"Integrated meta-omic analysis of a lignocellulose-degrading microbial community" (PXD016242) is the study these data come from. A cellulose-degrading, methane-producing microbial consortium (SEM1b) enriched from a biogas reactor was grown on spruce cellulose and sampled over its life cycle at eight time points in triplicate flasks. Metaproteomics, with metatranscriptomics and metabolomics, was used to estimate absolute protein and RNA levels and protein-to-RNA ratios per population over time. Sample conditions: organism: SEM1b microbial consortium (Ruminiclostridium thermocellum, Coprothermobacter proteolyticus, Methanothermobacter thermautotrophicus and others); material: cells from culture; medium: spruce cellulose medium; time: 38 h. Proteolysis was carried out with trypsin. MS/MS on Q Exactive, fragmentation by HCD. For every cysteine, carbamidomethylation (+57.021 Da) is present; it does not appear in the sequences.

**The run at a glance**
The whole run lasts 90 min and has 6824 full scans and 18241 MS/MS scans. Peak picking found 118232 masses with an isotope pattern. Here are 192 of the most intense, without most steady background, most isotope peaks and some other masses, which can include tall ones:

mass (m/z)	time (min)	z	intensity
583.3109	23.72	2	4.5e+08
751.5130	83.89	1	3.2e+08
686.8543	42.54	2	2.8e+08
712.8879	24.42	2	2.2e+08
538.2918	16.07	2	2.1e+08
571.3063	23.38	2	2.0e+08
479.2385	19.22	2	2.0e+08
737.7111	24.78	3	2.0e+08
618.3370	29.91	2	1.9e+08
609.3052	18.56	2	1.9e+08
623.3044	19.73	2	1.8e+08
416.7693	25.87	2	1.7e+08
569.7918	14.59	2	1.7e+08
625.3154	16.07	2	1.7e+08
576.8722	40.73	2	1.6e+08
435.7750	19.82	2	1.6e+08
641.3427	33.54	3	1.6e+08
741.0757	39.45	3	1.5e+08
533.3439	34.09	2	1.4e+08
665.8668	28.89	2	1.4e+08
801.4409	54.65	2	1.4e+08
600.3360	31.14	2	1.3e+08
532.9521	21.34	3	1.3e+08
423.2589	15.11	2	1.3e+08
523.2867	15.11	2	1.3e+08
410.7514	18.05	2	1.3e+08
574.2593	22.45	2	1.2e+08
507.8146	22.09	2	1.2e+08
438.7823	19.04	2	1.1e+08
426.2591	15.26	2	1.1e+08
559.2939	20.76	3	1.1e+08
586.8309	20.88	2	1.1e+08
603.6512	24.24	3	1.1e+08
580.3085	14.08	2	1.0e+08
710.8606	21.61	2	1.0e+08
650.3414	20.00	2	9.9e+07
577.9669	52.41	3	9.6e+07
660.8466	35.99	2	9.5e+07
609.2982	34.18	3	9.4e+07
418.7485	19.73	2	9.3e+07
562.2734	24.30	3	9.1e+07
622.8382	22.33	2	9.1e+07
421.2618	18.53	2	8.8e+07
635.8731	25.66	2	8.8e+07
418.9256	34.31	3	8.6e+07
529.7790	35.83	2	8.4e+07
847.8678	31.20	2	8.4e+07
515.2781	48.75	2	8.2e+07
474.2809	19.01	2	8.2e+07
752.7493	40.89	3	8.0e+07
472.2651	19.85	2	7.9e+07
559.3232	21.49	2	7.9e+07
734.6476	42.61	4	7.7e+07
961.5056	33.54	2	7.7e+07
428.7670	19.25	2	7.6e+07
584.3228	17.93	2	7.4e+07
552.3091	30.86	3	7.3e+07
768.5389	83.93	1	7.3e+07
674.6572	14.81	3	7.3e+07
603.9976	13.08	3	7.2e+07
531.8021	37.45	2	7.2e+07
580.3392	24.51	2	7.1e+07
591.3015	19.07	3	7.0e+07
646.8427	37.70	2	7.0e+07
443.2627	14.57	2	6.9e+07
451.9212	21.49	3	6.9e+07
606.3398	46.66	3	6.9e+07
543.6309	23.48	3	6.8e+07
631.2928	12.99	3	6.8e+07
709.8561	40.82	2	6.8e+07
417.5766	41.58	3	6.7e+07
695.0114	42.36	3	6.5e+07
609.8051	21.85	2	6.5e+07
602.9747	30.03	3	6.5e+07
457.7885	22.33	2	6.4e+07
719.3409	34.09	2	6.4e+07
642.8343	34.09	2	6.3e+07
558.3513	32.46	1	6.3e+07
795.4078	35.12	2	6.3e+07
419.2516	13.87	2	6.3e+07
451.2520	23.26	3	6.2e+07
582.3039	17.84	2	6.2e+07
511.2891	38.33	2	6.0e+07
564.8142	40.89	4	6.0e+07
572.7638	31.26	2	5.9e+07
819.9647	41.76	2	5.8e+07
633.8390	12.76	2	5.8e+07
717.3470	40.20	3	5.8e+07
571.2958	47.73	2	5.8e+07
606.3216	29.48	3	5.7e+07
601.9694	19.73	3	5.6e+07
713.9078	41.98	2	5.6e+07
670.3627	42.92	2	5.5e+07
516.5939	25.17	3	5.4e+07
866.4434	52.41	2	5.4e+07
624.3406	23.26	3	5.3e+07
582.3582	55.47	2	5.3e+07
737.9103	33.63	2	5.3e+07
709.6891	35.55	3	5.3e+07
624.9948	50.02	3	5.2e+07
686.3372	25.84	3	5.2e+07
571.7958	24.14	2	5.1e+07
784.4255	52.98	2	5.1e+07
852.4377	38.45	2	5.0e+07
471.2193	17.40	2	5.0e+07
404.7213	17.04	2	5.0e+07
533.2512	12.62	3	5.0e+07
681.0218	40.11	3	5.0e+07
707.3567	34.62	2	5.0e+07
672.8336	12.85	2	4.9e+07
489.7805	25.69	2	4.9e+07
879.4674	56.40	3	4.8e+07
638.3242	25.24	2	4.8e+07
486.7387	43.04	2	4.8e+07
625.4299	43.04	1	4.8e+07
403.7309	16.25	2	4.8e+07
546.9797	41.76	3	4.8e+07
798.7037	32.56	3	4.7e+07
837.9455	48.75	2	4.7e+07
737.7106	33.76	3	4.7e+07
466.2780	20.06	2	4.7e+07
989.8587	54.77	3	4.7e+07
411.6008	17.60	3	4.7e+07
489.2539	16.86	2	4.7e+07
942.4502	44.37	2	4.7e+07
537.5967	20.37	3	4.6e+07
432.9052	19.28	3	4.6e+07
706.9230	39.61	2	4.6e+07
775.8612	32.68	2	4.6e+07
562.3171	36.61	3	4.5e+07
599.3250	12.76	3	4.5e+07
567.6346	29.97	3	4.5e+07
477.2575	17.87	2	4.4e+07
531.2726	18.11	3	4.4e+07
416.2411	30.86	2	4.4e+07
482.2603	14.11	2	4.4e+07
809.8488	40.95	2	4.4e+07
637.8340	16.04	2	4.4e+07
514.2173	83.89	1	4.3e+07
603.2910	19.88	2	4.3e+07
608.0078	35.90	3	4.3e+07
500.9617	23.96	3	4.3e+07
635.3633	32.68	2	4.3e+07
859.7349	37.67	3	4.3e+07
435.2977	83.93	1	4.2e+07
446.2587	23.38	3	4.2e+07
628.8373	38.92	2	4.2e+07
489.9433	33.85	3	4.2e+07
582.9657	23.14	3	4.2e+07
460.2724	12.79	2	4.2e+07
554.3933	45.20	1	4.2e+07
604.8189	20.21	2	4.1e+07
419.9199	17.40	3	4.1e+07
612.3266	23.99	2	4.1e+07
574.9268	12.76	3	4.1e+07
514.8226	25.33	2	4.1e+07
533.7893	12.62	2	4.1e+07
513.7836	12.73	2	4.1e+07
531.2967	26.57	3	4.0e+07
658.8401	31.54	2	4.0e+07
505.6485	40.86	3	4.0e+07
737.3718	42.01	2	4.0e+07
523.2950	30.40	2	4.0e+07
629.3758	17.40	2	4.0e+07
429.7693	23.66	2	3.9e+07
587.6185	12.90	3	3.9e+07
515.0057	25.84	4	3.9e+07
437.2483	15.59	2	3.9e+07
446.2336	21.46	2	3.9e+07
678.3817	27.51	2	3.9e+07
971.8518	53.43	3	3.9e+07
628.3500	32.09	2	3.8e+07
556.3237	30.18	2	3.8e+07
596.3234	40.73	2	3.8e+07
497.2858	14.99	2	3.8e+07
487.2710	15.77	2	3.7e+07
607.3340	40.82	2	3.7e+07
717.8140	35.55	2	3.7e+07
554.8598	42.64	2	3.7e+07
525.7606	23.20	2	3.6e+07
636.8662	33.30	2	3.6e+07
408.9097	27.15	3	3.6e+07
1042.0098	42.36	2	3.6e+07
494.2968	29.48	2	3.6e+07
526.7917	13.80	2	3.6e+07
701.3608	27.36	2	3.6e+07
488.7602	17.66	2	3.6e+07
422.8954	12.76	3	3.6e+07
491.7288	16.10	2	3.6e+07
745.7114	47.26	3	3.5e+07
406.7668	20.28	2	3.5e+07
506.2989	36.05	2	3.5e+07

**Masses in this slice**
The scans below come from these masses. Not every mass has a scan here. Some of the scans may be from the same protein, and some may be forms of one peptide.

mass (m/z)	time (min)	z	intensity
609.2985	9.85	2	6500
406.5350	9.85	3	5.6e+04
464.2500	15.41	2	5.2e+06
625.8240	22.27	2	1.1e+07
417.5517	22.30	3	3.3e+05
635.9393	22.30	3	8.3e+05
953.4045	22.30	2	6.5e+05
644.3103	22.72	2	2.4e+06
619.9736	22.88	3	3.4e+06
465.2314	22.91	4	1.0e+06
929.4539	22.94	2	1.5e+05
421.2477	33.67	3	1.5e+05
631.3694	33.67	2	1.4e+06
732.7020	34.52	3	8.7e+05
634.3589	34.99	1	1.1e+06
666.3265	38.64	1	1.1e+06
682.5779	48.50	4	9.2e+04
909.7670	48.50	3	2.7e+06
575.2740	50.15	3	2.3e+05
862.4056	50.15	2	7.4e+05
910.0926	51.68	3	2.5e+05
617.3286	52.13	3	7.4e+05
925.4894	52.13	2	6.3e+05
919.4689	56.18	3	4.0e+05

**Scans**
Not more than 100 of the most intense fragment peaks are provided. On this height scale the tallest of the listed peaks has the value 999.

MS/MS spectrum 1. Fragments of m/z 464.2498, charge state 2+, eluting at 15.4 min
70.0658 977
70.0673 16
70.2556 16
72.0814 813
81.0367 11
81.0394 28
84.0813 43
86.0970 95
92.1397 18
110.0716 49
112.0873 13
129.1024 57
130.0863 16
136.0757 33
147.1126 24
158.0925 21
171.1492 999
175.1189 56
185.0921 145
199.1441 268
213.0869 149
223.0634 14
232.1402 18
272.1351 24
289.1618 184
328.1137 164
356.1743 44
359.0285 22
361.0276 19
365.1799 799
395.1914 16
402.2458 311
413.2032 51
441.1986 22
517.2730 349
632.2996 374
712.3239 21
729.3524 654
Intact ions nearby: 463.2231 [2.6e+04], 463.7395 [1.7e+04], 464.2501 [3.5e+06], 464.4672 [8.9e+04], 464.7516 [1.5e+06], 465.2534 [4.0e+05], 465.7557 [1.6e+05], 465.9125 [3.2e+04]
Explained peaks:
175.1189,y1+ +R
232.1402,y2+ +G
289.1618,y3+ +G
402.2458,y4+ +I
517.2730,y5+ +D
632.2996,y6+ +D
729.3524,y7+ +P
365.1799,y7++
199.1441,b2+ +VV
158.0925,y1-NH3+
272.1351,y3-NH3+
712.3239,y7-NH3+
356.1743,y7-H2O++
171.1492,a2+
185.0921,int PD-CO
213.0869,int PD
328.1137,int PDD
441.1986,int PDDI
70.0658,immonium P
72.0814,immonium V
86.0970,immonium L/I
112.0873,immonium R-NH3
Candidate: VVPDDIGGR, very strong, 99%
Protein: Glucose-6-phosphate isomerase (pgi, A3DBX9, Acetivibrio thermocellus)

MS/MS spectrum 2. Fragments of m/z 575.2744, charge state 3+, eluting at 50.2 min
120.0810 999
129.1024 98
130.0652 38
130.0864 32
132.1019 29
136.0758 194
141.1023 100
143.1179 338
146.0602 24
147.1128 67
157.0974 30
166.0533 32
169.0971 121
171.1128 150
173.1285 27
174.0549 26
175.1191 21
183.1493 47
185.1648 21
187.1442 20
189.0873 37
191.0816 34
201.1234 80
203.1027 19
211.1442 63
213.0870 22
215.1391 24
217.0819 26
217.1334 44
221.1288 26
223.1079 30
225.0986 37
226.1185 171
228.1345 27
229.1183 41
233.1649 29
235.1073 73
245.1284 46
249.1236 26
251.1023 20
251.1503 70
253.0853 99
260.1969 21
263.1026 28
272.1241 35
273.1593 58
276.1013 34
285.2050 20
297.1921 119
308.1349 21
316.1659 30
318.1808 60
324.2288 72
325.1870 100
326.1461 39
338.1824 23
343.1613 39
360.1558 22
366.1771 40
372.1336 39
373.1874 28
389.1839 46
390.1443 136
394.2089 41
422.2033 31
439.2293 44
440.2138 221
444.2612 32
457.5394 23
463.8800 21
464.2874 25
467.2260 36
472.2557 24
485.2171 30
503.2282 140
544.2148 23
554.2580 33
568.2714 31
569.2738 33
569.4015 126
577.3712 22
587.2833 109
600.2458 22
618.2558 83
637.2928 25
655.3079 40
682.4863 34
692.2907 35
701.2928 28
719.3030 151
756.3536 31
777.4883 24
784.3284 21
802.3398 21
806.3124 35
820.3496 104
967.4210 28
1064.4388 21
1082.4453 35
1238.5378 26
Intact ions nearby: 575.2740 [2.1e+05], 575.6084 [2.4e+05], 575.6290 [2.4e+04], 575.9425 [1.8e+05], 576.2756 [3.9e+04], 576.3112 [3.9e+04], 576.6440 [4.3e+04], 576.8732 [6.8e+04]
Explained peaks:
166.0533,y1+ +M(ox)
253.0853,y2+ +S
390.1443,y3+ +H
503.2282,y4+ +L
618.2558,y5+ +D
719.3030,y6+ +T
360.1558,y6++
820.3496,y7+ +T
967.4210,y8+ +F
1082.4453,y9+ +D
1238.5378,y11+ +GV
171.1128,b2+ +GI
318.1808,b3+ +F
189.0873,y2-CH4SO+
326.1461,y3-CH4SO+
372.1336,y3-H2O+
439.2293,y4-CH4SO+
485.2171,y4-H2O+
554.2580,y5-CH4SO+
600.2458,y5-H2O+
655.3079,y6-CH4SO+
701.2928,y6-H2O+
756.3536,y7-CH4SO+
802.3398,y7-H2O+
1064.4388,y9-H2O+
143.1179,a2+
569.2738,precursor-H2O+++
129.1024,int GV-CO
141.1023,int PA-CO
157.0974,int GV
169.0971,int PA
201.1234,int DL-CO
203.1027,int TT
217.0819,int TD
217.1334,int FP-CO
221.1288,int FT-CO
225.0986,int HS
226.1185,int PAG
228.1345,int AGV
229.1183,int DL
235.1073,int DF-CO
245.1284,int FP
249.1236,int FT
251.1503,int LH
263.1026,int DF
272.1241,int GVD
316.1659,int FPA
325.1870,int PAGV
338.1824,int LHS
343.1613,int AGVD
366.1771,int DLH
373.1874,int FPAG
440.2138,int PAGVD
467.2260,int TDLH
587.2833,int PAGVDF
120.0810,immonium F
Candidate: GIFPAGVDFTTDLHSM(ox), very strong, 99%
Protein: Glucose-6-phosphate isomerase (pgi, A3DBX9, Acetivibrio thermocellus)

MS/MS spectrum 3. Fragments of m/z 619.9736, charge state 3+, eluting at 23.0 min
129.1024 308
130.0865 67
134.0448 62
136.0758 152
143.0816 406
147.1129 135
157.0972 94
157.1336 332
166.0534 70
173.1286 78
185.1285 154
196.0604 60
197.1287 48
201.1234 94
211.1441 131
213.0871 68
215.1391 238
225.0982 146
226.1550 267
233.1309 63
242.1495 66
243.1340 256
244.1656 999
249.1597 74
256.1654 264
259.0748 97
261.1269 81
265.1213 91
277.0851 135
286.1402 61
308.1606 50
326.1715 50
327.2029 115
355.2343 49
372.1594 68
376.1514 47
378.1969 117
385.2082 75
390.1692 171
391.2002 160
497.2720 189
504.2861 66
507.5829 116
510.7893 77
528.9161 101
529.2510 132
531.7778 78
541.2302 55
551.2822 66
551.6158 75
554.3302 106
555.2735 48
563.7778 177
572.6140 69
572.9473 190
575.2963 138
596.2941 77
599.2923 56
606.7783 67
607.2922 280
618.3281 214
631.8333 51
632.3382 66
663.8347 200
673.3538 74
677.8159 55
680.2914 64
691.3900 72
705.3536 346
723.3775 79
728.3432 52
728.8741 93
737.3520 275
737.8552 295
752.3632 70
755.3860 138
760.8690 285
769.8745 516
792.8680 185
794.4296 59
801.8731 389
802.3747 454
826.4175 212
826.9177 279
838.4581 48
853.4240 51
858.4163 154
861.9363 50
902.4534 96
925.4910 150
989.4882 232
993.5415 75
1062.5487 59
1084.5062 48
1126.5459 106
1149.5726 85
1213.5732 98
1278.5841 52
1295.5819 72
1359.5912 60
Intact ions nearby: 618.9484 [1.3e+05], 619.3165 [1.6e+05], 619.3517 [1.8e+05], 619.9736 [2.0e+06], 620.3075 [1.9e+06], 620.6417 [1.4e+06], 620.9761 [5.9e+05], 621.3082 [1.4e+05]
Explained peaks:
147.1129,y1+ +K
244.1656,y2+ +P
391.2002,y3+ +M(ox)
504.2861,y4+ +L
618.3281,y5+ +N
755.3860,y6+ +H
378.1969,y6++
902.4534,y7+ +F
989.4882,y8+ +S
1126.5459,y9+ +H
563.7778,y9++
1213.5732,y10+ +S
607.2922,y10++
663.8347,y11++ +L
737.3520,y12++ +M(ox)
801.8731,y13++ +E
858.4163,y14++ +I
572.6140,y14+++
596.2941,y15+++ +A
143.0816,b2+ +AA
256.1654,b3+ +I
385.2082,b4+ +E
677.8159,b12++
129.1024,y1-H2O+
130.0865,y1-NH3+
226.1550,y2-H2O+
327.2029,y3-CH4SO+
554.3302,y5-CH4SO+
691.3900,y6-CH4SO+
838.4581,y7-CH4SO+
925.4910,y8-CH4SO+
1062.5487,y9-CH4SO+
531.7778,y9-CH4SO++
1149.5726,y10-CH4SO+
575.2963,y10-CH4SO++
631.8333,y11-CH4SO++
705.3536,y12-CH4SO++
728.3432,y12-H2O++
769.8745,y13-CH4SO++
792.8680,y13-H2O++
826.4175,y14-CH4SO++
372.1594,int IEM(ox)-H2O
390.1692,int IEM(ox)
632.3382,y11-CH4SO++ 13C
737.8552,y12++ 13C
802.3747,y13++ 13C
826.9177,y14-CH4SO++ 13C
Candidate: AAIEM(ox)LSHSFHNLM(ox)PK, very strong, 99%
Protein: Glucose-6-phosphate isomerase (pgi, A3DBX9, Acetivibrio thermocellus)

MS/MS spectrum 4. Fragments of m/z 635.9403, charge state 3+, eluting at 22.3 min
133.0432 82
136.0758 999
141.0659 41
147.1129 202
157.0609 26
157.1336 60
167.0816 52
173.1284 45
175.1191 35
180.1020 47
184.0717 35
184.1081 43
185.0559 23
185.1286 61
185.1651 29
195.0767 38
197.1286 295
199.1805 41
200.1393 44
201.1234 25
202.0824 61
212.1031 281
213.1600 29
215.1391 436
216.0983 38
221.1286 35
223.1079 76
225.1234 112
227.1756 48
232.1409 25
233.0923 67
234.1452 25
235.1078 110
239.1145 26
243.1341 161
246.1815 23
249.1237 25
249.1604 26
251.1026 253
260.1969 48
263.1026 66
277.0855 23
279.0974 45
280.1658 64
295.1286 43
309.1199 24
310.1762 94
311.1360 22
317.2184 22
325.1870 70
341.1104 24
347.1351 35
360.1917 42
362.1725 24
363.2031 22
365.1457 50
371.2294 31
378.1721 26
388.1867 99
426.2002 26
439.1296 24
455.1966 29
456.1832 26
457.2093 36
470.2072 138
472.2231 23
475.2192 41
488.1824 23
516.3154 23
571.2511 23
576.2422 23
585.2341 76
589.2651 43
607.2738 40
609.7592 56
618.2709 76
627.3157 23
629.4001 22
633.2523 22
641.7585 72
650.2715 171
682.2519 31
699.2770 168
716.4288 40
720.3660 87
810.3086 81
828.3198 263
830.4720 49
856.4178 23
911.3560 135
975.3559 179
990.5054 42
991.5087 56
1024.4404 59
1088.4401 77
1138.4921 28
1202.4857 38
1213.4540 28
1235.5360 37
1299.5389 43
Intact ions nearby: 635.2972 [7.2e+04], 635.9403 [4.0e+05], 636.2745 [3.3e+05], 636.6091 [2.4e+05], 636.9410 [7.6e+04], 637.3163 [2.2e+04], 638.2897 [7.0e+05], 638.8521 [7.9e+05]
Explained peaks:
147.1129,y1+ +K
310.1762,y2+ +Y
470.2072,y3+ +C
585.2341,y4+ +D
699.2770,y5+ +N
828.3198,y6+ +E
975.3559,y7+ +M(ox)
488.1824,y7++
1088.4401,y8+ +L
1202.4857,y9+ +N
1299.5389,y10+ +P
650.2715,y10++
243.1341,b2+ +EL
607.2738,b5+ +YSN
682.2519,y5-NH3+
810.3086,y6-H2O+
911.3560,y7-CH4SO+
456.1832,y7-CH4SO++
1024.4404,y8-CH4SO+
1138.4921,y9-CH4SO+
1235.5360,y10-CH4SO+
618.2709,y10-CH4SO++
641.7585,y10-NH3++
225.1234,b2-H2O+
388.1867,b3-H2O+
475.2192,b4-H2O+
589.2651,b5-H2O+
215.1391,a2+
184.0717,int SN-H2O
184.1081,int NP-CO
202.0824,int SN
212.1031,int NP
223.1079,int YS-CO
233.0923,int YS-H2O
251.1026,int YS
277.0855,int M(ox)E
325.1870,int PNL
347.1351,int YSN-H2O
365.1457,int YSN
439.1296,int DCY
472.2231,int PNLM(ox)
133.0432,immonium C(cam)
136.0758,immonium Y
Candidate: ELYSNPNLM(ox)ENDCYK, very strong, 99%
Protein: Glucose-6-phosphate isomerase (pgi, A3DBX9, Acetivibrio thermocellus)

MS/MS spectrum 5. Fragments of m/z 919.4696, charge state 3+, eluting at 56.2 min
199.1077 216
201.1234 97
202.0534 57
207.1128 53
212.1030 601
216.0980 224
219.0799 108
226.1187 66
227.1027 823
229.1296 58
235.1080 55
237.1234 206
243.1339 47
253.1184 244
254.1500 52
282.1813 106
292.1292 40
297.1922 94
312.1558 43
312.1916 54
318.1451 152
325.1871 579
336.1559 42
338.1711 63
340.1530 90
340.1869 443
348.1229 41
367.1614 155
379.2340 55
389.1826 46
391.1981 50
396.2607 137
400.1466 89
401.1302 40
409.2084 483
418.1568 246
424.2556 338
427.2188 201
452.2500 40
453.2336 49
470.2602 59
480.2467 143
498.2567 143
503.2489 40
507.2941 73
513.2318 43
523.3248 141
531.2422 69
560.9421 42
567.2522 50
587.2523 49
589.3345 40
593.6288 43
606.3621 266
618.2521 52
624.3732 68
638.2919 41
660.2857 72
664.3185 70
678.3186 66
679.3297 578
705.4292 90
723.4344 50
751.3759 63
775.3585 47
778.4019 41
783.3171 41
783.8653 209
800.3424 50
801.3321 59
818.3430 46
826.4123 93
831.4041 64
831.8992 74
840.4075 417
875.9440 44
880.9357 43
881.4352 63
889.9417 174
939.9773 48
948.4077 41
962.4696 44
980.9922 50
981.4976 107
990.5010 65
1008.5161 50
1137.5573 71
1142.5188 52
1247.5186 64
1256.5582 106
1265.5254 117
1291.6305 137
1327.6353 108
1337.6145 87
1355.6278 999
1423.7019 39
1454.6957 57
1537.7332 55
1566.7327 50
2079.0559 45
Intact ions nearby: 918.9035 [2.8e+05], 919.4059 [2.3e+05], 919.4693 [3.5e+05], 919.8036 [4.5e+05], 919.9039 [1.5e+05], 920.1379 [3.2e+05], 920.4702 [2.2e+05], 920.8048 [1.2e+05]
Explained peaks:
253.1184,y2+ +AY
340.1530,y3+ +S
453.2336,y4+ +L
679.3297,y6+ +PE
778.4019,y7+ +V
219.0799,b2+ +AM(ox)
348.1229,b3+ +E
1142.5188,b11+
1256.5582,b13+ +GG
1355.6278,b14+ +V
678.3186,b14++
1566.7327,b16+ +PN
783.8653,b16++
840.4075,b17++ +L
889.9417,b18++ +V
235.1080,y2-H2O+
587.2523,b6-H2O+
1291.6305,b14-CH4SO+
1337.6145,b14-H2O+
775.3585,b16-NH3++
831.4041,b17-H2O++
831.8992,b17-NH3++
880.9357,b18-H2O++
881.4352,b18-NH3++
980.9922,b20-H2O++
1327.6353,a14+
254.1500,int GVP
325.1871,int PNL
340.1869,int PEL
424.2556,int VPNL
427.2188,int TVPE
498.2567,int PELSA
523.3248,int PNLVV
624.3732,int PNLVVT
981.4976,b20-H2O++ 13C
Candidate: AM(ox)EGTVLAHTDGGVPNLVVTVPELSAY, very strong, 99%
Protein: Glucose-6-phosphate isomerase (pgi, A3DBX9, Acetivibrio thermocellus)

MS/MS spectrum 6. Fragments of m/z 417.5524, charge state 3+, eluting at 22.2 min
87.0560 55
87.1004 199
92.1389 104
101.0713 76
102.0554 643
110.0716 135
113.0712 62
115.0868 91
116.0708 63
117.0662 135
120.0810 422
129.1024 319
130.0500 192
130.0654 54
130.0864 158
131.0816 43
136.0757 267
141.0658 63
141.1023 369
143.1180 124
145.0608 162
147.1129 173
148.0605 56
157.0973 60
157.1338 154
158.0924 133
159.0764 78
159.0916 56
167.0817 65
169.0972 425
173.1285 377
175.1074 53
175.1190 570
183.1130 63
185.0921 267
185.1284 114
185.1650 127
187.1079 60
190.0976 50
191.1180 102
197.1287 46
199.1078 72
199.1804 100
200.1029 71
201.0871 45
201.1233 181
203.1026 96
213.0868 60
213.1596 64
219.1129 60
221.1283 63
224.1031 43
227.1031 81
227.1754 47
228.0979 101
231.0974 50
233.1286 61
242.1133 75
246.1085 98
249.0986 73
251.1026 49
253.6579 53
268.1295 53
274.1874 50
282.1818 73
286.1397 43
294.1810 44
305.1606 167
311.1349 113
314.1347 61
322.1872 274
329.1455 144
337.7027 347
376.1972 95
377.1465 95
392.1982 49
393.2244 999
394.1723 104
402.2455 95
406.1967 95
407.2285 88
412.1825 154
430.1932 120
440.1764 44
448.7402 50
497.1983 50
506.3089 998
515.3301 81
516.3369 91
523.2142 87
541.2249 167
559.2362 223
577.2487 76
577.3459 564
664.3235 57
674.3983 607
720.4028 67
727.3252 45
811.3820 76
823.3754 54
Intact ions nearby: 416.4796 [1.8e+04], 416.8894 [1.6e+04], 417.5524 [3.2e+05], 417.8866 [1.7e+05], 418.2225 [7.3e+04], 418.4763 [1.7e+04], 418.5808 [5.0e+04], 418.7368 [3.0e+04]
Explained peaks:
175.1190,y1+ +R
322.1872,y2+ +F
393.2244,y3+ +A
506.3089,y4+ +I
253.6579,y4++
577.3459,y5+ +A
674.3983,y6+ +P
337.7027,y6++
145.0608,b2+ +SG
246.1085,b3+ +T
577.2487,b6+ +TTE
158.0924,y1-NH3+
305.1606,y2-NH3+
376.1972,y3-NH3+
228.0979,b3-H2O+
329.1455,b4-H2O+
430.1932,b5-H2O+
559.2362,b6-H2O+
727.3252,b8-H2O+
117.0662,a2+
131.0816,int GT-CO
141.0658,int GT-H2O
141.1023,int PA-CO
157.1338,int AI-CO
159.0764,int GT
169.0972,int PA
175.1074,int TT-CO
185.0921,int TT-H2O
185.1284,int AI
191.1180,int AF-CO
199.1078,int EP-CO
203.1026,int TT
213.0868,int TE-H2O
219.1129,int AF
227.1031,int EP
231.0974,int TE
282.1818,int PAI
102.0554,immonium E
120.0810,immonium F
Candidate: SGTTTEPAIAFR, very strong, 99%
Protein: Glucose-6-phosphate isomerase (pgi, A3DBX9, Acetivibrio thermocellus)

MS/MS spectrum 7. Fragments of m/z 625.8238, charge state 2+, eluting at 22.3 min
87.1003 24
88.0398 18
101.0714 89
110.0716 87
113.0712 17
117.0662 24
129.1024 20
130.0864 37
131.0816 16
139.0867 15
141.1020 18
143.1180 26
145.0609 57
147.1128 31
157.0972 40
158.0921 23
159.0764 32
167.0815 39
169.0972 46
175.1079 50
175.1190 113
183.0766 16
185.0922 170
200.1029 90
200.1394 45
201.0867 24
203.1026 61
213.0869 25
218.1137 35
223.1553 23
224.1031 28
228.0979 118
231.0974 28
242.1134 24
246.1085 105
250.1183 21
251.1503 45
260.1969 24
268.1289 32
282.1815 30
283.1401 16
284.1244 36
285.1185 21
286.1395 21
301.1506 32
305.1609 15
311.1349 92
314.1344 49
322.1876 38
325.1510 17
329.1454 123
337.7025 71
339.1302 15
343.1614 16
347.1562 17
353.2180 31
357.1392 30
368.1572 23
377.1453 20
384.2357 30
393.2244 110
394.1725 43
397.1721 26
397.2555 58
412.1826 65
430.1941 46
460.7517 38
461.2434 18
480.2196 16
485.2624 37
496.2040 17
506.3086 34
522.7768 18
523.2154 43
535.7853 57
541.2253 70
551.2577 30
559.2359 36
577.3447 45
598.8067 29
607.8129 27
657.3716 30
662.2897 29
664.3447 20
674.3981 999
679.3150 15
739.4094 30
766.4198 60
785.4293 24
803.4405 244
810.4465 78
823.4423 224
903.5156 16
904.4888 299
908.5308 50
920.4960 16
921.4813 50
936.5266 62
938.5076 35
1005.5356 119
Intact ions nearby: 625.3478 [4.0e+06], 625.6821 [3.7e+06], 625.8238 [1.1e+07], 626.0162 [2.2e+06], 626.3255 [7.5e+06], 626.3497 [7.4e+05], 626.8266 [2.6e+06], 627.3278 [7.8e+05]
Same neutral mass as scan 6, in a different charge state and at about the same time. Shared peaks include that scan's b3+, y1+, y2+, y3+, y4+, y5+, y6+ and y6++.
Explained peaks:
175.1190,y1+ +R
322.1876,y2+ +F
393.2244,y3+ +A
506.3086,y4+ +I
577.3447,y5+ +A
674.3981,y6+ +P
337.7025,y6++
803.4405,y7+ +E
904.4888,y8+ +T
1005.5356,y9+ +T
145.0609,b2+ +SG
246.1085,b3+ +T
347.1562,b4+ +T
158.0921,y1-NH3+
305.1609,y2-NH3+
657.3716,y6-NH3+
785.4293,y7-H2O+
228.0979,b3-H2O+
329.1454,b4-H2O+
430.1941,b5-H2O+
559.2359,b6-H2O+
117.0662,a2+
218.1137,a3+
131.0816,int GT-CO
141.1020,int PA-CO
159.0764,int GT
169.0972,int PA
175.1079,int TT-CO
185.0922,int TT-H2O
203.1026,int TT
213.0869,int TE-H2O
231.0974,int TE
282.1815,int PAI
353.2180,int PAIA
Candidate: SGTTTEPAIAFR, very strong, 99%
Protein: Glucose-6-phosphate isomerase (pgi, A3DBX9, Acetivibrio thermocellus)

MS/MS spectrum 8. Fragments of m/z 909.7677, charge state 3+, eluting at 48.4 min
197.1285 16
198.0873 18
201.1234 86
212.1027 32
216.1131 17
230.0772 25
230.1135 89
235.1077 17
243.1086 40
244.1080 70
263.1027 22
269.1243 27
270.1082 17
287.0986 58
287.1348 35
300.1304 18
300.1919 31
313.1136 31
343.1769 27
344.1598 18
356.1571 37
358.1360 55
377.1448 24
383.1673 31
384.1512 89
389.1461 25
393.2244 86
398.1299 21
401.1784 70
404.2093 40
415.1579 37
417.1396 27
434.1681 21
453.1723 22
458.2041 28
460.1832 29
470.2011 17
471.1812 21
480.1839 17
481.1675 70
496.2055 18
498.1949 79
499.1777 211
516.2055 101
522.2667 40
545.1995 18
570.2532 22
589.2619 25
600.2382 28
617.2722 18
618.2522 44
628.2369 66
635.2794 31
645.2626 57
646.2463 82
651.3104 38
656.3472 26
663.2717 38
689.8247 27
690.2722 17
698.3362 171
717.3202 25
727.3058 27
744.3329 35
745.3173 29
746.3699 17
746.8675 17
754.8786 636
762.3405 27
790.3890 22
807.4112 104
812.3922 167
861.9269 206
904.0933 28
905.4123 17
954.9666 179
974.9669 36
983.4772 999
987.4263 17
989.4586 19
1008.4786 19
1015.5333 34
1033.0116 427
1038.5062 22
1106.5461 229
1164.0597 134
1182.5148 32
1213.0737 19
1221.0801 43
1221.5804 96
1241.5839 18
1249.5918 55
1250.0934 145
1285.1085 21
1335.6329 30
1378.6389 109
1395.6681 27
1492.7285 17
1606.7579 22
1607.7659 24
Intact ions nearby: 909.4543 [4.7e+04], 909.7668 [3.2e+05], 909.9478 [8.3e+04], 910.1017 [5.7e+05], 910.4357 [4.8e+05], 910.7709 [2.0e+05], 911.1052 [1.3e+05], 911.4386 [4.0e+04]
Explained peaks:
393.2244,y3+ +FAR
522.2667,y4+ +E
651.3104,y5+ +E
807.4112,y6+ +R
404.2093,y6++
1395.6681,y11+
698.3362,y11++
754.8786,y12++ +L
812.3922,y13++ +D
861.9269,y14++ +V
954.9666,y15++ +W
983.4772,y16++ +G
1033.0116,y17++ +V
1106.5461,y18++ +F
1164.0597,y19++ +D
1221.0801,y20++ +N
1249.5918,y21++ +G
1285.1085,y22++ +A
230.1135,b3+ +TGA
287.1348,b4+ +G
401.1784,b5+ +N
516.2055,b6+ +D
663.2717,b7+ +F
762.3405,b8+ +V
790.3890,y6-NH3+
905.4123,y7-NH3+
1182.5148,y9-NH3+
1378.6389,y11-NH3+
689.8247,y11-NH3++
746.3699,y12-NH3++
1606.7579,y13-NH3+
974.9669,y16-NH3++
212.1027,b3-H2O+
269.1243,b4-H2O+
383.1673,b5-H2O+
384.1512,b5-NH3+
498.1949,b6-H2O+
499.1777,b6-NH3+
645.2626,b7-H2O+
646.2463,b7-NH3+
744.3329,b8-H2O+
745.3173,b8-NH3+
987.4263,b10-H2O+
635.2794,a7+
904.0933,precursor-NH3+++
197.1285,int PV
216.1131,int GW-CO
230.0772,int ND
235.1077,int DF-CO
243.1086,int AGN
244.1080,int GW
263.1027,int DF
287.0986,int GND
300.1304,int GAGN
343.1769,int VGW
358.1360,int AGND
377.1448,int NDF
434.1681,int GNDF
458.2041,int GWVD
589.2619,int PVNYD
746.8675,y12-NH3++ 13C
1221.5804,y20++ 13C
1250.0934,y21++ 13C
1607.7659,y13-NH3+ 13C
Candidate: TGAGNDFVGWVDLPVNYDREEFAR, very strong, 99%
Protein: Glucose-6-phosphate isomerase (pgi, A3DBX9, Acetivibrio thermocellus)

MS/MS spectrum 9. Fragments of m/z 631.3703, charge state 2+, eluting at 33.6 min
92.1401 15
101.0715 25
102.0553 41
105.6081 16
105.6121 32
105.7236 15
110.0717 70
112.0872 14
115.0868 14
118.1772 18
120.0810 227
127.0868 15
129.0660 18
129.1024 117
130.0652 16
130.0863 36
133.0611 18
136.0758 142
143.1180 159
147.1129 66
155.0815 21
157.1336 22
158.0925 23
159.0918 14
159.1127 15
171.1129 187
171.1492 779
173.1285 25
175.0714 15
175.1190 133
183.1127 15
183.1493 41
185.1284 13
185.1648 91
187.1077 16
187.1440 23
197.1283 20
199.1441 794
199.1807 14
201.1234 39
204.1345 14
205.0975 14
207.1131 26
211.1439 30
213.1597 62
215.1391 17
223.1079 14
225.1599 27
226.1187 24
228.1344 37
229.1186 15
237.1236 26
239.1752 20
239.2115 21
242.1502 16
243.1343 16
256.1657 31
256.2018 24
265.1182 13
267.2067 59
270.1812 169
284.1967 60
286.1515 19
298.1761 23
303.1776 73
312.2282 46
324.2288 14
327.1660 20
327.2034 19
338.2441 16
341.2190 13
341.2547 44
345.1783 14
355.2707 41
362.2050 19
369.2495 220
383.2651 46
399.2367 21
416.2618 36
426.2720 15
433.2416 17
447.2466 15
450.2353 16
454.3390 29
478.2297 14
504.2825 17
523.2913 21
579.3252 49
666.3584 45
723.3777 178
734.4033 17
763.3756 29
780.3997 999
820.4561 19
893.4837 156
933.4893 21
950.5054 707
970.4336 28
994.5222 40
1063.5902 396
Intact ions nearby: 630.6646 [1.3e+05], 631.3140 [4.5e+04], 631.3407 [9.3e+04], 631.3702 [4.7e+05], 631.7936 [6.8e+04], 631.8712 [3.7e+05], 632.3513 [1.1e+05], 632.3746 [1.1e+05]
Explained peaks:
175.1190,y1+ +R
303.1776,y3+ +GA
416.2618,y4+ +L
579.3252,y5+ +Y
666.3584,y6+ +S
723.3777,y7+ +G
780.3997,y8+ +G
893.4837,y9+ +I
447.2466,y9++
950.5054,y10+ +G
1063.5902,y11+ +I
199.1441,b2+ +VV
312.2282,b3+ +I
369.2495,b4+ +G
158.0925,y1-NH3+
286.1515,y3-NH3+
399.2367,y4-NH3+
763.3756,y8-NH3+
523.2913,y11-H2O++
171.1492,a2+
341.2547,a4+
101.0715,int GA-CO
129.0660,int GA
143.1180,int IG-CO
171.1129,int IG
185.1648,int VI-CO
213.1597,int VI
228.1344,int GIG
242.1502,int LGA
270.1812,int VIG
284.1967,int IGI
341.2190,int IGIG
383.2651,int VIGI
112.0872,immonium R-NH3
136.0758,immonium Y
Candidate: VVIGIGGSYLGAR, very strong, 99%
Protein: Glucose-6-phosphate isomerase (pgi, A3DBX9, Acetivibrio thermocellus)

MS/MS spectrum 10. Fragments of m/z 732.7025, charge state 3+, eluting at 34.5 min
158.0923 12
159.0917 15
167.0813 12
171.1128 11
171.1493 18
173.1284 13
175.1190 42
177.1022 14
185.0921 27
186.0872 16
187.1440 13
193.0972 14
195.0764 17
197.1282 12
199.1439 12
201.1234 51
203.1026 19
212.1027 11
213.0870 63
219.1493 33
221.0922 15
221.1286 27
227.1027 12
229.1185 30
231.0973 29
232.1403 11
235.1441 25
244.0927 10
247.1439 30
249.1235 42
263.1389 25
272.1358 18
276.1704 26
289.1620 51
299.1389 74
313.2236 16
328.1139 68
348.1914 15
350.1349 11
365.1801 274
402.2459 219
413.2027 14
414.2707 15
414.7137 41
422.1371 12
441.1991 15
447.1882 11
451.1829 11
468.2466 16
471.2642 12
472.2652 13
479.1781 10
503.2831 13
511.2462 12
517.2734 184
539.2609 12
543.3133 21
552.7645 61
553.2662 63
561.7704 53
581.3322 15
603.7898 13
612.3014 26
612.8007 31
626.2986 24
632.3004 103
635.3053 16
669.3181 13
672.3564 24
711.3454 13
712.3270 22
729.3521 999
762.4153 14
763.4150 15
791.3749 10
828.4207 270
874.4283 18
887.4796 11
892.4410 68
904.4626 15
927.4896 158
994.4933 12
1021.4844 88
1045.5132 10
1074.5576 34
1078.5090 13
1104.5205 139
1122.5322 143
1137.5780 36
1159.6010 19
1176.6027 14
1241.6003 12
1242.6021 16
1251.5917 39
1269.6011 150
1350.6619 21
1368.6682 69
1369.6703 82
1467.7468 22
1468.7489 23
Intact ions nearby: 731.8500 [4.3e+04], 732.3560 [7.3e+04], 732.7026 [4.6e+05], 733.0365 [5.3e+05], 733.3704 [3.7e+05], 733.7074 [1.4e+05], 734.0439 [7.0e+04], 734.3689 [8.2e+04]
Compared with scan 1, the neutral mass is about 1268.60 Da heavier. Shared peaks include scan 1's y1+, y2+, y3+, y4+, y5+, y6+, y7+ and y7++. Moved by the same mass: that scan's b2+ to 1467.7468 (b13+ here).
Explained peaks:
175.1190,y1+ +R
232.1403,y2+ +G
289.1620,y3+ +G
402.2459,y4+ +I
517.2734,y5+ +D
632.3004,y6+ +D
729.3521,y7+ +P
365.1801,y7++
828.4207,y8+ +V
414.7137,y8++
927.4896,y9+ +V
1074.5576,y10+ +F
313.2236,b3+ +KLA
414.2707,b4+ +T
543.3133,b5+ +E
672.3564,b6+ +E
892.4410,b8+ +GY
1021.4844,b9+ +E
511.2462,b9++
1122.5322,b10+ +T
561.7704,b10++
1269.6011,b11+ +F
635.3053,b11++
1368.6682,b12+ +V
1467.7468,b13+ +V
158.0923,y1-NH3+
272.1358,y3-NH3+
711.3454,y7-H2O+
712.3270,y7-NH3+
874.4283,b8-H2O+
1104.5205,b10-H2O+
552.7645,b10-H2O++
1251.5917,b11-H2O+
626.2986,b11-H2O++
1350.6619,b12-H2O+
1241.6003,a11+
171.1128,int IG
171.1493,int VV-CO
185.0921,int PD-CO
193.0972,int GY-CO
197.1282,int VP
199.1439,int VV
201.1234,int DI-CO
203.1026,int TE-CO
213.0870,int PD
219.1493,int FV-CO
221.0922,int GY
221.1286,int TF-CO
229.1185,int DI
231.0973,int TE
247.1439,int FV
249.1235,int TF
328.1139,int PDD
348.1914,int TFV
350.1349,int EGY
441.1991,int PDDI
451.1829,int GYET
479.1781,int EEGY
553.2662,b10-H2O++ 13C
1242.6021,a11+ 13C
1369.6703,b12+ 13C
1468.7489,b13+ 13C
Candidate: KLATEEGYETFVVPDDIGGR, very strong, 99%
Protein: Glucose-6-phosphate isomerase (pgi, A3DBX9, Acetivibrio thermocellus)

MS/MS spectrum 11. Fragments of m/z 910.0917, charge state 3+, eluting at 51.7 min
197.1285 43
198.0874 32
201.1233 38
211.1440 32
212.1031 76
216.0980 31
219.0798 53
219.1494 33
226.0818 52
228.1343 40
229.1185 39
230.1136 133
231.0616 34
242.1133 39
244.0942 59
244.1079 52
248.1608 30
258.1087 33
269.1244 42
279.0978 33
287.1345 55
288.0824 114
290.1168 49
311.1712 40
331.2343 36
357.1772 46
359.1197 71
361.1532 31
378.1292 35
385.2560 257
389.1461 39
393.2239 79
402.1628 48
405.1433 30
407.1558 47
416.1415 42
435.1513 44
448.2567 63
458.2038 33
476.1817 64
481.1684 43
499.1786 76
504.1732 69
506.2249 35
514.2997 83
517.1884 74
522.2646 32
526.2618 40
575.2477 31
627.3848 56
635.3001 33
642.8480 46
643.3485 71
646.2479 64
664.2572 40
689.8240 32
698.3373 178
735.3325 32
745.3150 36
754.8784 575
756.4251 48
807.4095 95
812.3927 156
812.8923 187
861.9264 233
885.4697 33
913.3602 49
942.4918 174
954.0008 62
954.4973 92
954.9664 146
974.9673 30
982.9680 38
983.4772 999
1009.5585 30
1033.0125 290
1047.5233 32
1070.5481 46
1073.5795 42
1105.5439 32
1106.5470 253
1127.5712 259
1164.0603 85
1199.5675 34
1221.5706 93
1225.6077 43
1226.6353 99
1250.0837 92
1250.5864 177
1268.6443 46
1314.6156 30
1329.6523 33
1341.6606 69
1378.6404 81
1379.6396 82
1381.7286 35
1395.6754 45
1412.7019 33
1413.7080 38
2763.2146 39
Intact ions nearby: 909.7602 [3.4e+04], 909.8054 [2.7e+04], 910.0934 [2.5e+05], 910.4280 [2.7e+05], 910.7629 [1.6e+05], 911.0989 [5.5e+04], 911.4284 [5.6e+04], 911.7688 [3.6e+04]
Relative to scan 8, the neutral mass is about 0.97 Da heavier. The peaks in common include scan 8's y12++, y13++, y14++, y15++, y16++, y17++, y18++ and y19++. Shifted by that mass, divided by the ion's charge: scan 8's b6+ to 517.1884, b7+ to 664.2572, y20++ to 1221.5706, y21++ to 1250.0837.
Explained peaks:
393.2239,y3+ +FAR
522.2646,y4+ +E
807.4095,y6+ +RE
1395.6754,y11+
698.3373,y11++
754.8784,y12++ +L
812.3927,y13++ +D
861.9264,y14++ +V
954.9664,y15++ +W
983.4772,y16++ +G
1033.0125,y17++ +V
1106.5470,y18++ +F
1164.0603,y19++ +D
1221.5706,y20++ +N(deam)
1250.0837,y21++ +G
230.1136,b3+ +TGA
287.1345,b4+ +G
402.1628,b5+ +N(deam)
517.1884,b6+ +D
664.2572,b7+ +F
1378.6404,y11-NH3+
689.8240,y11-NH3++
974.9673,y16-NH3++
212.1031,b3-H2O+
269.1244,b4-H2O+
499.1786,b6-H2O+
646.2479,b7-H2O+
745.3150,b8-H2O+
197.1285,int PV
201.1233,int DL-CO
211.1440,int LP
229.1185,int DL
231.0616,int N(deam)D
244.0942,int AGN(deam)
244.1079,int GW
279.0978,int YD
288.0824,int GN(deam)D
311.1712,int PVN
359.1197,int AGN(deam)D
378.1292,int N(deam)DF
435.1513,int GN(deam)DF
458.2038,int GWVD
812.8923,y13++ 13C
1250.5864,y21++ 13C
1379.6396,y11-NH3+ 13C
Candidate: TGAGN(deam)DFVGWVDLPVNYDREEFAR, very strong, 99%
Protein: Glucose-6-phosphate isomerase (pgi, A3DBX9, Acetivibrio thermocellus)

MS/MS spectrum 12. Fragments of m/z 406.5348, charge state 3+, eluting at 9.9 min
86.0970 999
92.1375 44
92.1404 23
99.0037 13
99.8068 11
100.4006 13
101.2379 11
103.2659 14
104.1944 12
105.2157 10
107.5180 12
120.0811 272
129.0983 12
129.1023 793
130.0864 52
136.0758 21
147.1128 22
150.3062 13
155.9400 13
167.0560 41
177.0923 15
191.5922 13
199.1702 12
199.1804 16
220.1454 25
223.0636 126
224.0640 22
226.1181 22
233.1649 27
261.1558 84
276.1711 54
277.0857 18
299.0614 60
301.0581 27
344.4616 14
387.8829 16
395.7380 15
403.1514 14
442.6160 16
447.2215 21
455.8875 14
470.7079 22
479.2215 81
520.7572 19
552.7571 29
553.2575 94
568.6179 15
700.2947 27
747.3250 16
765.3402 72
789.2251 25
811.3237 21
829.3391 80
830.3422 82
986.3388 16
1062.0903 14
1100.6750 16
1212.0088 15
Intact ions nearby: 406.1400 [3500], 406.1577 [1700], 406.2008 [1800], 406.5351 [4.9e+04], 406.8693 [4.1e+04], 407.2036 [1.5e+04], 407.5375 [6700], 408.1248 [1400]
Explained peaks:
147.1128,y1+ +K
700.2947,y5+
829.3391,y6+ +E
552.7571,y8++ +FK
261.1558,b2+ +IF
479.2215,b7++
129.1023,y1-H2O+
130.0864,y1-NH3+
765.3402,y6-CH4SO+
811.3237,y6-H2O+
520.7572,y8-CH4SO++
470.7079,b7-NH3++
233.1649,a2+
276.1711,int FK
277.0857,int M(ox)E
86.0970,immonium L/I
120.0811,immonium F
136.0758,immonium Y
830.3422,y6+ 13C
Candidate: IFKEYM(ox)ENK, very strong, 99%
Protein: Glucose-6-phosphate isomerase (pgi, A3DBX9, Acetivibrio thermocellus)

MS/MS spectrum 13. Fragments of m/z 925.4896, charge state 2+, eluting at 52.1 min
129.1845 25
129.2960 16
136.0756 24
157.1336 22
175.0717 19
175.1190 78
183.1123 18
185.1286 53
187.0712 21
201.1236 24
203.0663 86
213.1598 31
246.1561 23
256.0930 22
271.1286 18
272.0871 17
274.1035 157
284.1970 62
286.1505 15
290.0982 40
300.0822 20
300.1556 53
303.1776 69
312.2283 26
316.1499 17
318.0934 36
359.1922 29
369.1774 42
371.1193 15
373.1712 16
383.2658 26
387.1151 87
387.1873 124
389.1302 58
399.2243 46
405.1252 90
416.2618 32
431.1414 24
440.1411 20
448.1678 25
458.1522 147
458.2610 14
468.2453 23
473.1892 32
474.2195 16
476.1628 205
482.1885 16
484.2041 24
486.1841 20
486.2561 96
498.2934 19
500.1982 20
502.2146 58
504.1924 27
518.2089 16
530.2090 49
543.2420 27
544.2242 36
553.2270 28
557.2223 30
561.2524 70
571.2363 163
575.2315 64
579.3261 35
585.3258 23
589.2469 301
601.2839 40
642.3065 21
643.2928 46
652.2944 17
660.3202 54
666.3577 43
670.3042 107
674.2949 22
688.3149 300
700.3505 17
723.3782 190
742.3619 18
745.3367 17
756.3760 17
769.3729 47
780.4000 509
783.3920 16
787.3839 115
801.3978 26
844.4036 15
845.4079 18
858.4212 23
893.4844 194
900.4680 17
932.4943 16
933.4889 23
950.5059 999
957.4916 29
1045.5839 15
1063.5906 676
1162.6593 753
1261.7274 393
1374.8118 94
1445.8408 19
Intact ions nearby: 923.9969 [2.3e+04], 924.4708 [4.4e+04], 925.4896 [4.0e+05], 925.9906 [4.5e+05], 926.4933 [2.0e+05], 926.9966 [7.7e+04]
Relative to scan 9, this peptide measures about 588.24 Da heavier. Recurring here: that scan's y4+, y5+, y6+, y7+, y8+, y9+, y10+ and y11+. Shifted by that mass: that scan's b2+ to 787.3839 (b8+ here), b3+ to 900.4680 (b9+ here), b4+ to 957.4916 (b10+ here).
Explained peaks:
175.1190,y1+ +R
246.1561,y2+ +A
303.1776,y3+ +G
416.2618,y4+ +L
579.3261,y5+ +Y
666.3577,y6+ +S
723.3782,y7+ +G
780.4000,y8+ +G
893.4844,y9+ +I
950.5059,y10+ +G
1063.5906,y11+ +I
1162.6593,y12+ +V
1261.7274,y13+ +V
1374.8118,y14+ +L
1445.8408,y15+ +A
203.0663,b2+ +SD
290.0982,b3+ +S
405.1252,b4+ +D
476.1628,b5+ +A
589.2469,b6+ +L
688.3149,b7+ +V
787.3839,b8+ +V
900.4680,b9+ +I
957.4916,b10+ +G
286.1505,y3-NH3+
932.4943,y10-H2O+
1045.5839,y11-H2O+
272.0871,b3-H2O+
387.1151,b4-H2O+
458.1522,b5-H2O+
571.2363,b6-H2O+
670.3042,b7-H2O+
769.3729,b8-H2O+
175.0717,a2+
448.1678,a5+
561.2524,a6+
660.3202,a7+
157.1336,int AL-CO
185.1286,int AL
187.0712,int DA
213.1598,int LV
256.0930,int SDA-H2O
274.1035,int SDA
284.1970,int ALV
300.0822,int DSD-H2O
300.1556,int DAL
312.2283,int LVV
318.0934,int DSD
383.2658,int ALVV
387.1873,int SDAL
389.1302,int DSDA
399.2243,int DALV
136.0756,immonium Y
Candidate: SDSDALVVIGIGGSYLGAR, very strong, 99%
Protein: Glucose-6-phosphate isomerase (pgi, A3DBX9, Acetivibrio thermocellus)

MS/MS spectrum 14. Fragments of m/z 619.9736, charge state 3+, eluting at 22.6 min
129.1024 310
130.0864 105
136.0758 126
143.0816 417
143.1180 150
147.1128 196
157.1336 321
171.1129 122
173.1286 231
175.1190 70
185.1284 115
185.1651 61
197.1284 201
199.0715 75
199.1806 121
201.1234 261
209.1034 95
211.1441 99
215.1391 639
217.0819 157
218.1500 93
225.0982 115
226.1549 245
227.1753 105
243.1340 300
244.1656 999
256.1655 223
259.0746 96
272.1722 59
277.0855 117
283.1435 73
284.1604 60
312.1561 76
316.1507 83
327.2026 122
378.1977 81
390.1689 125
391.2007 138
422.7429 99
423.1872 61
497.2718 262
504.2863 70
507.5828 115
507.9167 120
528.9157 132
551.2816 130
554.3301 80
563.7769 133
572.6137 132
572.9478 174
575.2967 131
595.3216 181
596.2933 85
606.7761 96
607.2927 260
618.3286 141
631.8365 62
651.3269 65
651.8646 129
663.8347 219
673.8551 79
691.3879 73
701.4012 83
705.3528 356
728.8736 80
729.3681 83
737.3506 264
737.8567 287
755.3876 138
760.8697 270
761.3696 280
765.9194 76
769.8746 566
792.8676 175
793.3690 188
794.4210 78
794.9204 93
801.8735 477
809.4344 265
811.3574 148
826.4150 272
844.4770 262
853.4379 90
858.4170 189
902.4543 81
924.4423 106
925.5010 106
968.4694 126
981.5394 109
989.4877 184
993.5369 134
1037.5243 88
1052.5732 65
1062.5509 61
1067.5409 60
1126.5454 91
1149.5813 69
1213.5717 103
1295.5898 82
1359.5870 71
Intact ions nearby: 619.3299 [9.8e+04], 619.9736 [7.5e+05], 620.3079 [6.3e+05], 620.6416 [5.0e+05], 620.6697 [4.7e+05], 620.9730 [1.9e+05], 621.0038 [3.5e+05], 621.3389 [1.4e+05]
Same precursor as scan 3 and at about the same time. Recurring here: that scan's y10+, y10++, y11++, y12++, y13++, y14++, y14+++ and y15+++.
Explained peaks:
147.1128,y1+ +K
244.1656,y2+ +P
391.2007,y3+ +M(ox)
504.2863,y4+ +L
618.3286,y5+ +N
755.3876,y6+ +H
378.1977,y6++
902.4543,y7+ +F
989.4877,y8+ +S
1126.5454,y9+ +H
563.7769,y9++
1213.5717,y10+ +S
607.2927,y10++
663.8347,y11++ +L
737.3506,y12++ +M(ox)
801.8735,y13++ +E
858.4170,y14++ +I
572.6137,y14+++
596.2933,y15+++ +A
143.0816,b2+ +AA
256.1655,b3+ +I
129.1024,y1-H2O+
130.0864,y1-NH3+
226.1549,y2-H2O+
327.2026,y3-CH4SO+
554.3301,y5-CH4SO+
691.3879,y6-CH4SO+
1062.5509,y9-CH4SO+
1149.5813,y10-CH4SO+
575.2967,y10-CH4SO++
631.8365,y11-CH4SO++
705.3528,y12-CH4SO++
769.8746,y13-CH4SO++
792.8676,y13-H2O++
826.4150,y14-CH4SO++
390.1689,int IEM(ox)
572.9478,y14+++ 13C
737.8567,y12++ 13C
793.3690,y13-H2O++ 13C
Candidate: AAIEM(ox)LSHSFHNLM(ox)PK, very strong, 99%
Protein: Glucose-6-phosphate isomerase (pgi, A3DBX9, Acetivibrio thermocellus)

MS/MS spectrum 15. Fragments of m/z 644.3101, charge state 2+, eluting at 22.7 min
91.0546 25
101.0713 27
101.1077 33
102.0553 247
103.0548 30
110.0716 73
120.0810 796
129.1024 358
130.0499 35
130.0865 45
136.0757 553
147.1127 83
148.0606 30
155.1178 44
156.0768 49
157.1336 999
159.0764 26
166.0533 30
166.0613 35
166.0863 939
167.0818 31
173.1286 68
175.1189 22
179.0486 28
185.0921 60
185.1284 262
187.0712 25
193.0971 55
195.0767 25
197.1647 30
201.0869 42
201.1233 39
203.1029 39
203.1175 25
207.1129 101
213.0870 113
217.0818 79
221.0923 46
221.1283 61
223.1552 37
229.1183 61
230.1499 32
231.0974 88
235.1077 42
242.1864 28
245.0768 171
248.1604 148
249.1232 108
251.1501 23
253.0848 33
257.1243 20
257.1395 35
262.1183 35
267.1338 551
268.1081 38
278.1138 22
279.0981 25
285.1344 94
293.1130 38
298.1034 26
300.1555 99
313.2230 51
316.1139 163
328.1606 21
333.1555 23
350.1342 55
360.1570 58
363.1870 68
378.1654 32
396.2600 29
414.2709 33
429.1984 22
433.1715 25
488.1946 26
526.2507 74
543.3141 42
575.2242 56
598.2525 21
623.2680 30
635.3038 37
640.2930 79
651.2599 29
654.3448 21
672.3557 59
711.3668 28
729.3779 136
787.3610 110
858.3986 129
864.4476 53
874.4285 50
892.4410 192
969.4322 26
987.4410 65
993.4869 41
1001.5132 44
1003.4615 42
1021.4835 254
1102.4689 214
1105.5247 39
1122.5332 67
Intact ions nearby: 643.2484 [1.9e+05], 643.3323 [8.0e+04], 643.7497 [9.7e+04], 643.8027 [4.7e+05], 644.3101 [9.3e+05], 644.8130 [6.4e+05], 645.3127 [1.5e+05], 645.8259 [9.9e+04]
Against scan 10, the neutral mass is about 908.48 Da lighter. Recurring here: scan 10's b3+, b4+, b5+, b6+, b8+, b9+ and b10+.
Explained peaks:
166.0863,y1+ +F
267.1338,y2+ +T
242.1864,b2+ +KL
313.2230,b3+ +A
414.2709,b4+ +T
543.3141,b5+ +E
672.3557,b6+ +E
729.3779,b7+ +G
892.4410,b8+ +Y
1021.4835,b9+ +E
1122.5332,b10+ +T
249.1232,y2-H2O+
378.1654,y3-H2O+
598.2525,y5-H2O+
396.2600,b4-H2O+
654.3448,b6-H2O+
711.3668,b7-H2O+
874.4285,b8-H2O+
101.1077,a1+
864.4476,a8+
993.4869,a9+
635.3038,precursor-H2O++
157.1336,int LA-CO
159.0764,int EG-CO
185.1284,int LA
187.0712,int EG
193.0971,int GY-CO
203.1029,int TE-CO
213.0870,int TE-H2O
221.0923,int GY
231.0974,int TE
293.1130,int YE
298.1034,int EEG-H2O
316.1139,int EEG
350.1342,int EGY
102.0553,immonium E
120.0810,immonium F
136.0757,immonium Y
Candidate: KLATEEGYETF, very strong, 99%
Protein: Glucose-6-phosphate isomerase (pgi, A3DBX9, Acetivibrio thermocellus)

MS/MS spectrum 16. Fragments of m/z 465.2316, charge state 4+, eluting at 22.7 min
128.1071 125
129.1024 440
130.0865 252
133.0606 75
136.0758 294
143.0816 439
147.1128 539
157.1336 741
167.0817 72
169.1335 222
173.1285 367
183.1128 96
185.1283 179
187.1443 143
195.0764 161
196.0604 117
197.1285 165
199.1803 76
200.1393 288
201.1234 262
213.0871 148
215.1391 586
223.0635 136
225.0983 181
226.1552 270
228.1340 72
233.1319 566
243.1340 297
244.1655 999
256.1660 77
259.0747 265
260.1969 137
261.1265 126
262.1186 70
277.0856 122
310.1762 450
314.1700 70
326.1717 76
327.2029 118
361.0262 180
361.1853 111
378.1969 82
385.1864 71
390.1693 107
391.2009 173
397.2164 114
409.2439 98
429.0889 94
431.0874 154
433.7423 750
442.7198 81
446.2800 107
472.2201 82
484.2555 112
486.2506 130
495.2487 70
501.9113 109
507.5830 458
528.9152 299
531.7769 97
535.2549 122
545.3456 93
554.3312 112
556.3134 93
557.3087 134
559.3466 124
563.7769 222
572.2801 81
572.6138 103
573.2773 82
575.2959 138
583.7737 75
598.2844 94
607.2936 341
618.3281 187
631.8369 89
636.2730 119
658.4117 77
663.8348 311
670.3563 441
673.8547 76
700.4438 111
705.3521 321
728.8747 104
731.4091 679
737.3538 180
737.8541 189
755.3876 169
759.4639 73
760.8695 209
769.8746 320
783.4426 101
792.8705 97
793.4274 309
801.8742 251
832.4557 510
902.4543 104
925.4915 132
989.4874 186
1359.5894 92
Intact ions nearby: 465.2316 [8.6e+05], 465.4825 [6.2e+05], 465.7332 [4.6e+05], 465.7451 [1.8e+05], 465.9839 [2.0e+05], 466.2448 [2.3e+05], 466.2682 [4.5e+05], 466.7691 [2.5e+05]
The same neutral mass as scan 3, in a different charge state and at about the same time. Recurring here: that scan's y7+, y8+, y9++, y10++, y11++, y12++, y13++ and y14+++.
Explained peaks:
147.1128,y1+ +K
244.1655,y2+ +P
391.2009,y3+ +M(ox)
618.3281,y5+ +NL
755.3876,y6+ +H
378.1969,y6++
902.4543,y7+ +F
989.4874,y8+ +S
495.2487,y8++
563.7769,y9++ +H
607.2936,y10++ +S
663.8348,y11++ +L
737.3538,y12++ +M(ox)
801.8742,y13++ +E
572.6138,y14+++ +I
143.0816,b2+ +AA
256.1660,b3+ +I
129.1024,y1-H2O+
130.0865,y1-NH3+
226.1552,y2-H2O+
327.2029,y3-CH4SO+
554.3312,y5-CH4SO+
925.4915,y8-CH4SO+
531.7769,y9-CH4SO++
575.2959,y10-CH4SO++
598.2844,y10-H2O++
631.8369,y11-CH4SO++
705.3521,y12-CH4SO++
769.8746,y13-CH4SO++
792.8705,y13-H2O++
314.1700,int AIE
390.1693,int IEM(ox)
472.2201,int NLM(ox)P
737.8541,y12++ 13C
Candidate: AAIEM(ox)LSHSFHNLM(ox)PK, very strong, 99%
Protein: Glucose-6-phosphate isomerase (pgi, A3DBX9, Acetivibrio thermocellus)
Probably mixed in: M(ox)INFVYK [z=2] - b2+ 261.1265, y2+ 310.1762, y3+ 409.2439, y4+ 556.3134, y5+ 670.3563, y6+ 783.4426

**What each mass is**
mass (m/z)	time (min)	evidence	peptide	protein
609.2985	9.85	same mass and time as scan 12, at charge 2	IFKEYM(ox)ENK	pgi
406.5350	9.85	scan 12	IFKEYM(ox)ENK	pgi
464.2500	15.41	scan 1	VVPDDIGGR	pgi
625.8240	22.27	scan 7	SGTTTEPAIAFR	pgi
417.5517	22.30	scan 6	SGTTTEPAIAFR	pgi
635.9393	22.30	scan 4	ELYSNPNLM(ox)ENDCYK	pgi
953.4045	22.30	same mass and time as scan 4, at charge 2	ELYSNPNLM(ox)ENDCYK	pgi
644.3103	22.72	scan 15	KLATEEGYETF	pgi
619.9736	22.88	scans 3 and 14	AAIEM(ox)LSHSFHNLM(ox)PK	pgi
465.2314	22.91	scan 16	AAIEM(ox)LSHSFHNLM(ox)PK	pgi
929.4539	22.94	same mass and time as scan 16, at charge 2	AAIEM(ox)LSHSFHNLM(ox)PK	pgi
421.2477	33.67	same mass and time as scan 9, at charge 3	VVIGIGGSYLGAR	pgi
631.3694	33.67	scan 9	VVIGIGGSYLGAR	pgi
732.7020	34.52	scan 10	KLATEEGYETFVVPDDIGGR	pgi
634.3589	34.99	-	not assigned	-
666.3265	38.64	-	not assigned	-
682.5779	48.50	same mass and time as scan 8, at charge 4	TGAGNDFVGWVDLPVNYDREEFAR	pgi
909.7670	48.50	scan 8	TGAGNDFVGWVDLPVNYDREEFAR	pgi
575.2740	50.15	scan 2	GIFPAGVDFTTDLHSM(ox)	pgi
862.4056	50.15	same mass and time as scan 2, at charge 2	GIFPAGVDFTTDLHSM(ox)	pgi
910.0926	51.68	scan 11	TGAGN(deam)DFVGWVDLPVNYDREEFAR	pgi
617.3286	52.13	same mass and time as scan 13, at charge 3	SDSDALVVIGIGGSYLGAR	pgi
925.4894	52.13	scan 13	SDSDALVVIGIGGSYLGAR	pgi
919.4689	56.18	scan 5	AM(ox)EGTVLAHTDGGVPNLVVTVPELSAY	pgi

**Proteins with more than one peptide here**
- Scans 1, 2, 3, 4, 5, 6, 7, 8, 9, 10, 11, 12, 13, 14, 15 and 16: 12 peptides of Glucose-6-phosphate isomerase (pgi, A3DBX9, Acetivibrio thermocellus). These scans cover residues 38-61, 71-105, 145-165, 188-207, 238-252, 298-313 and 365-391 of its 448 residues.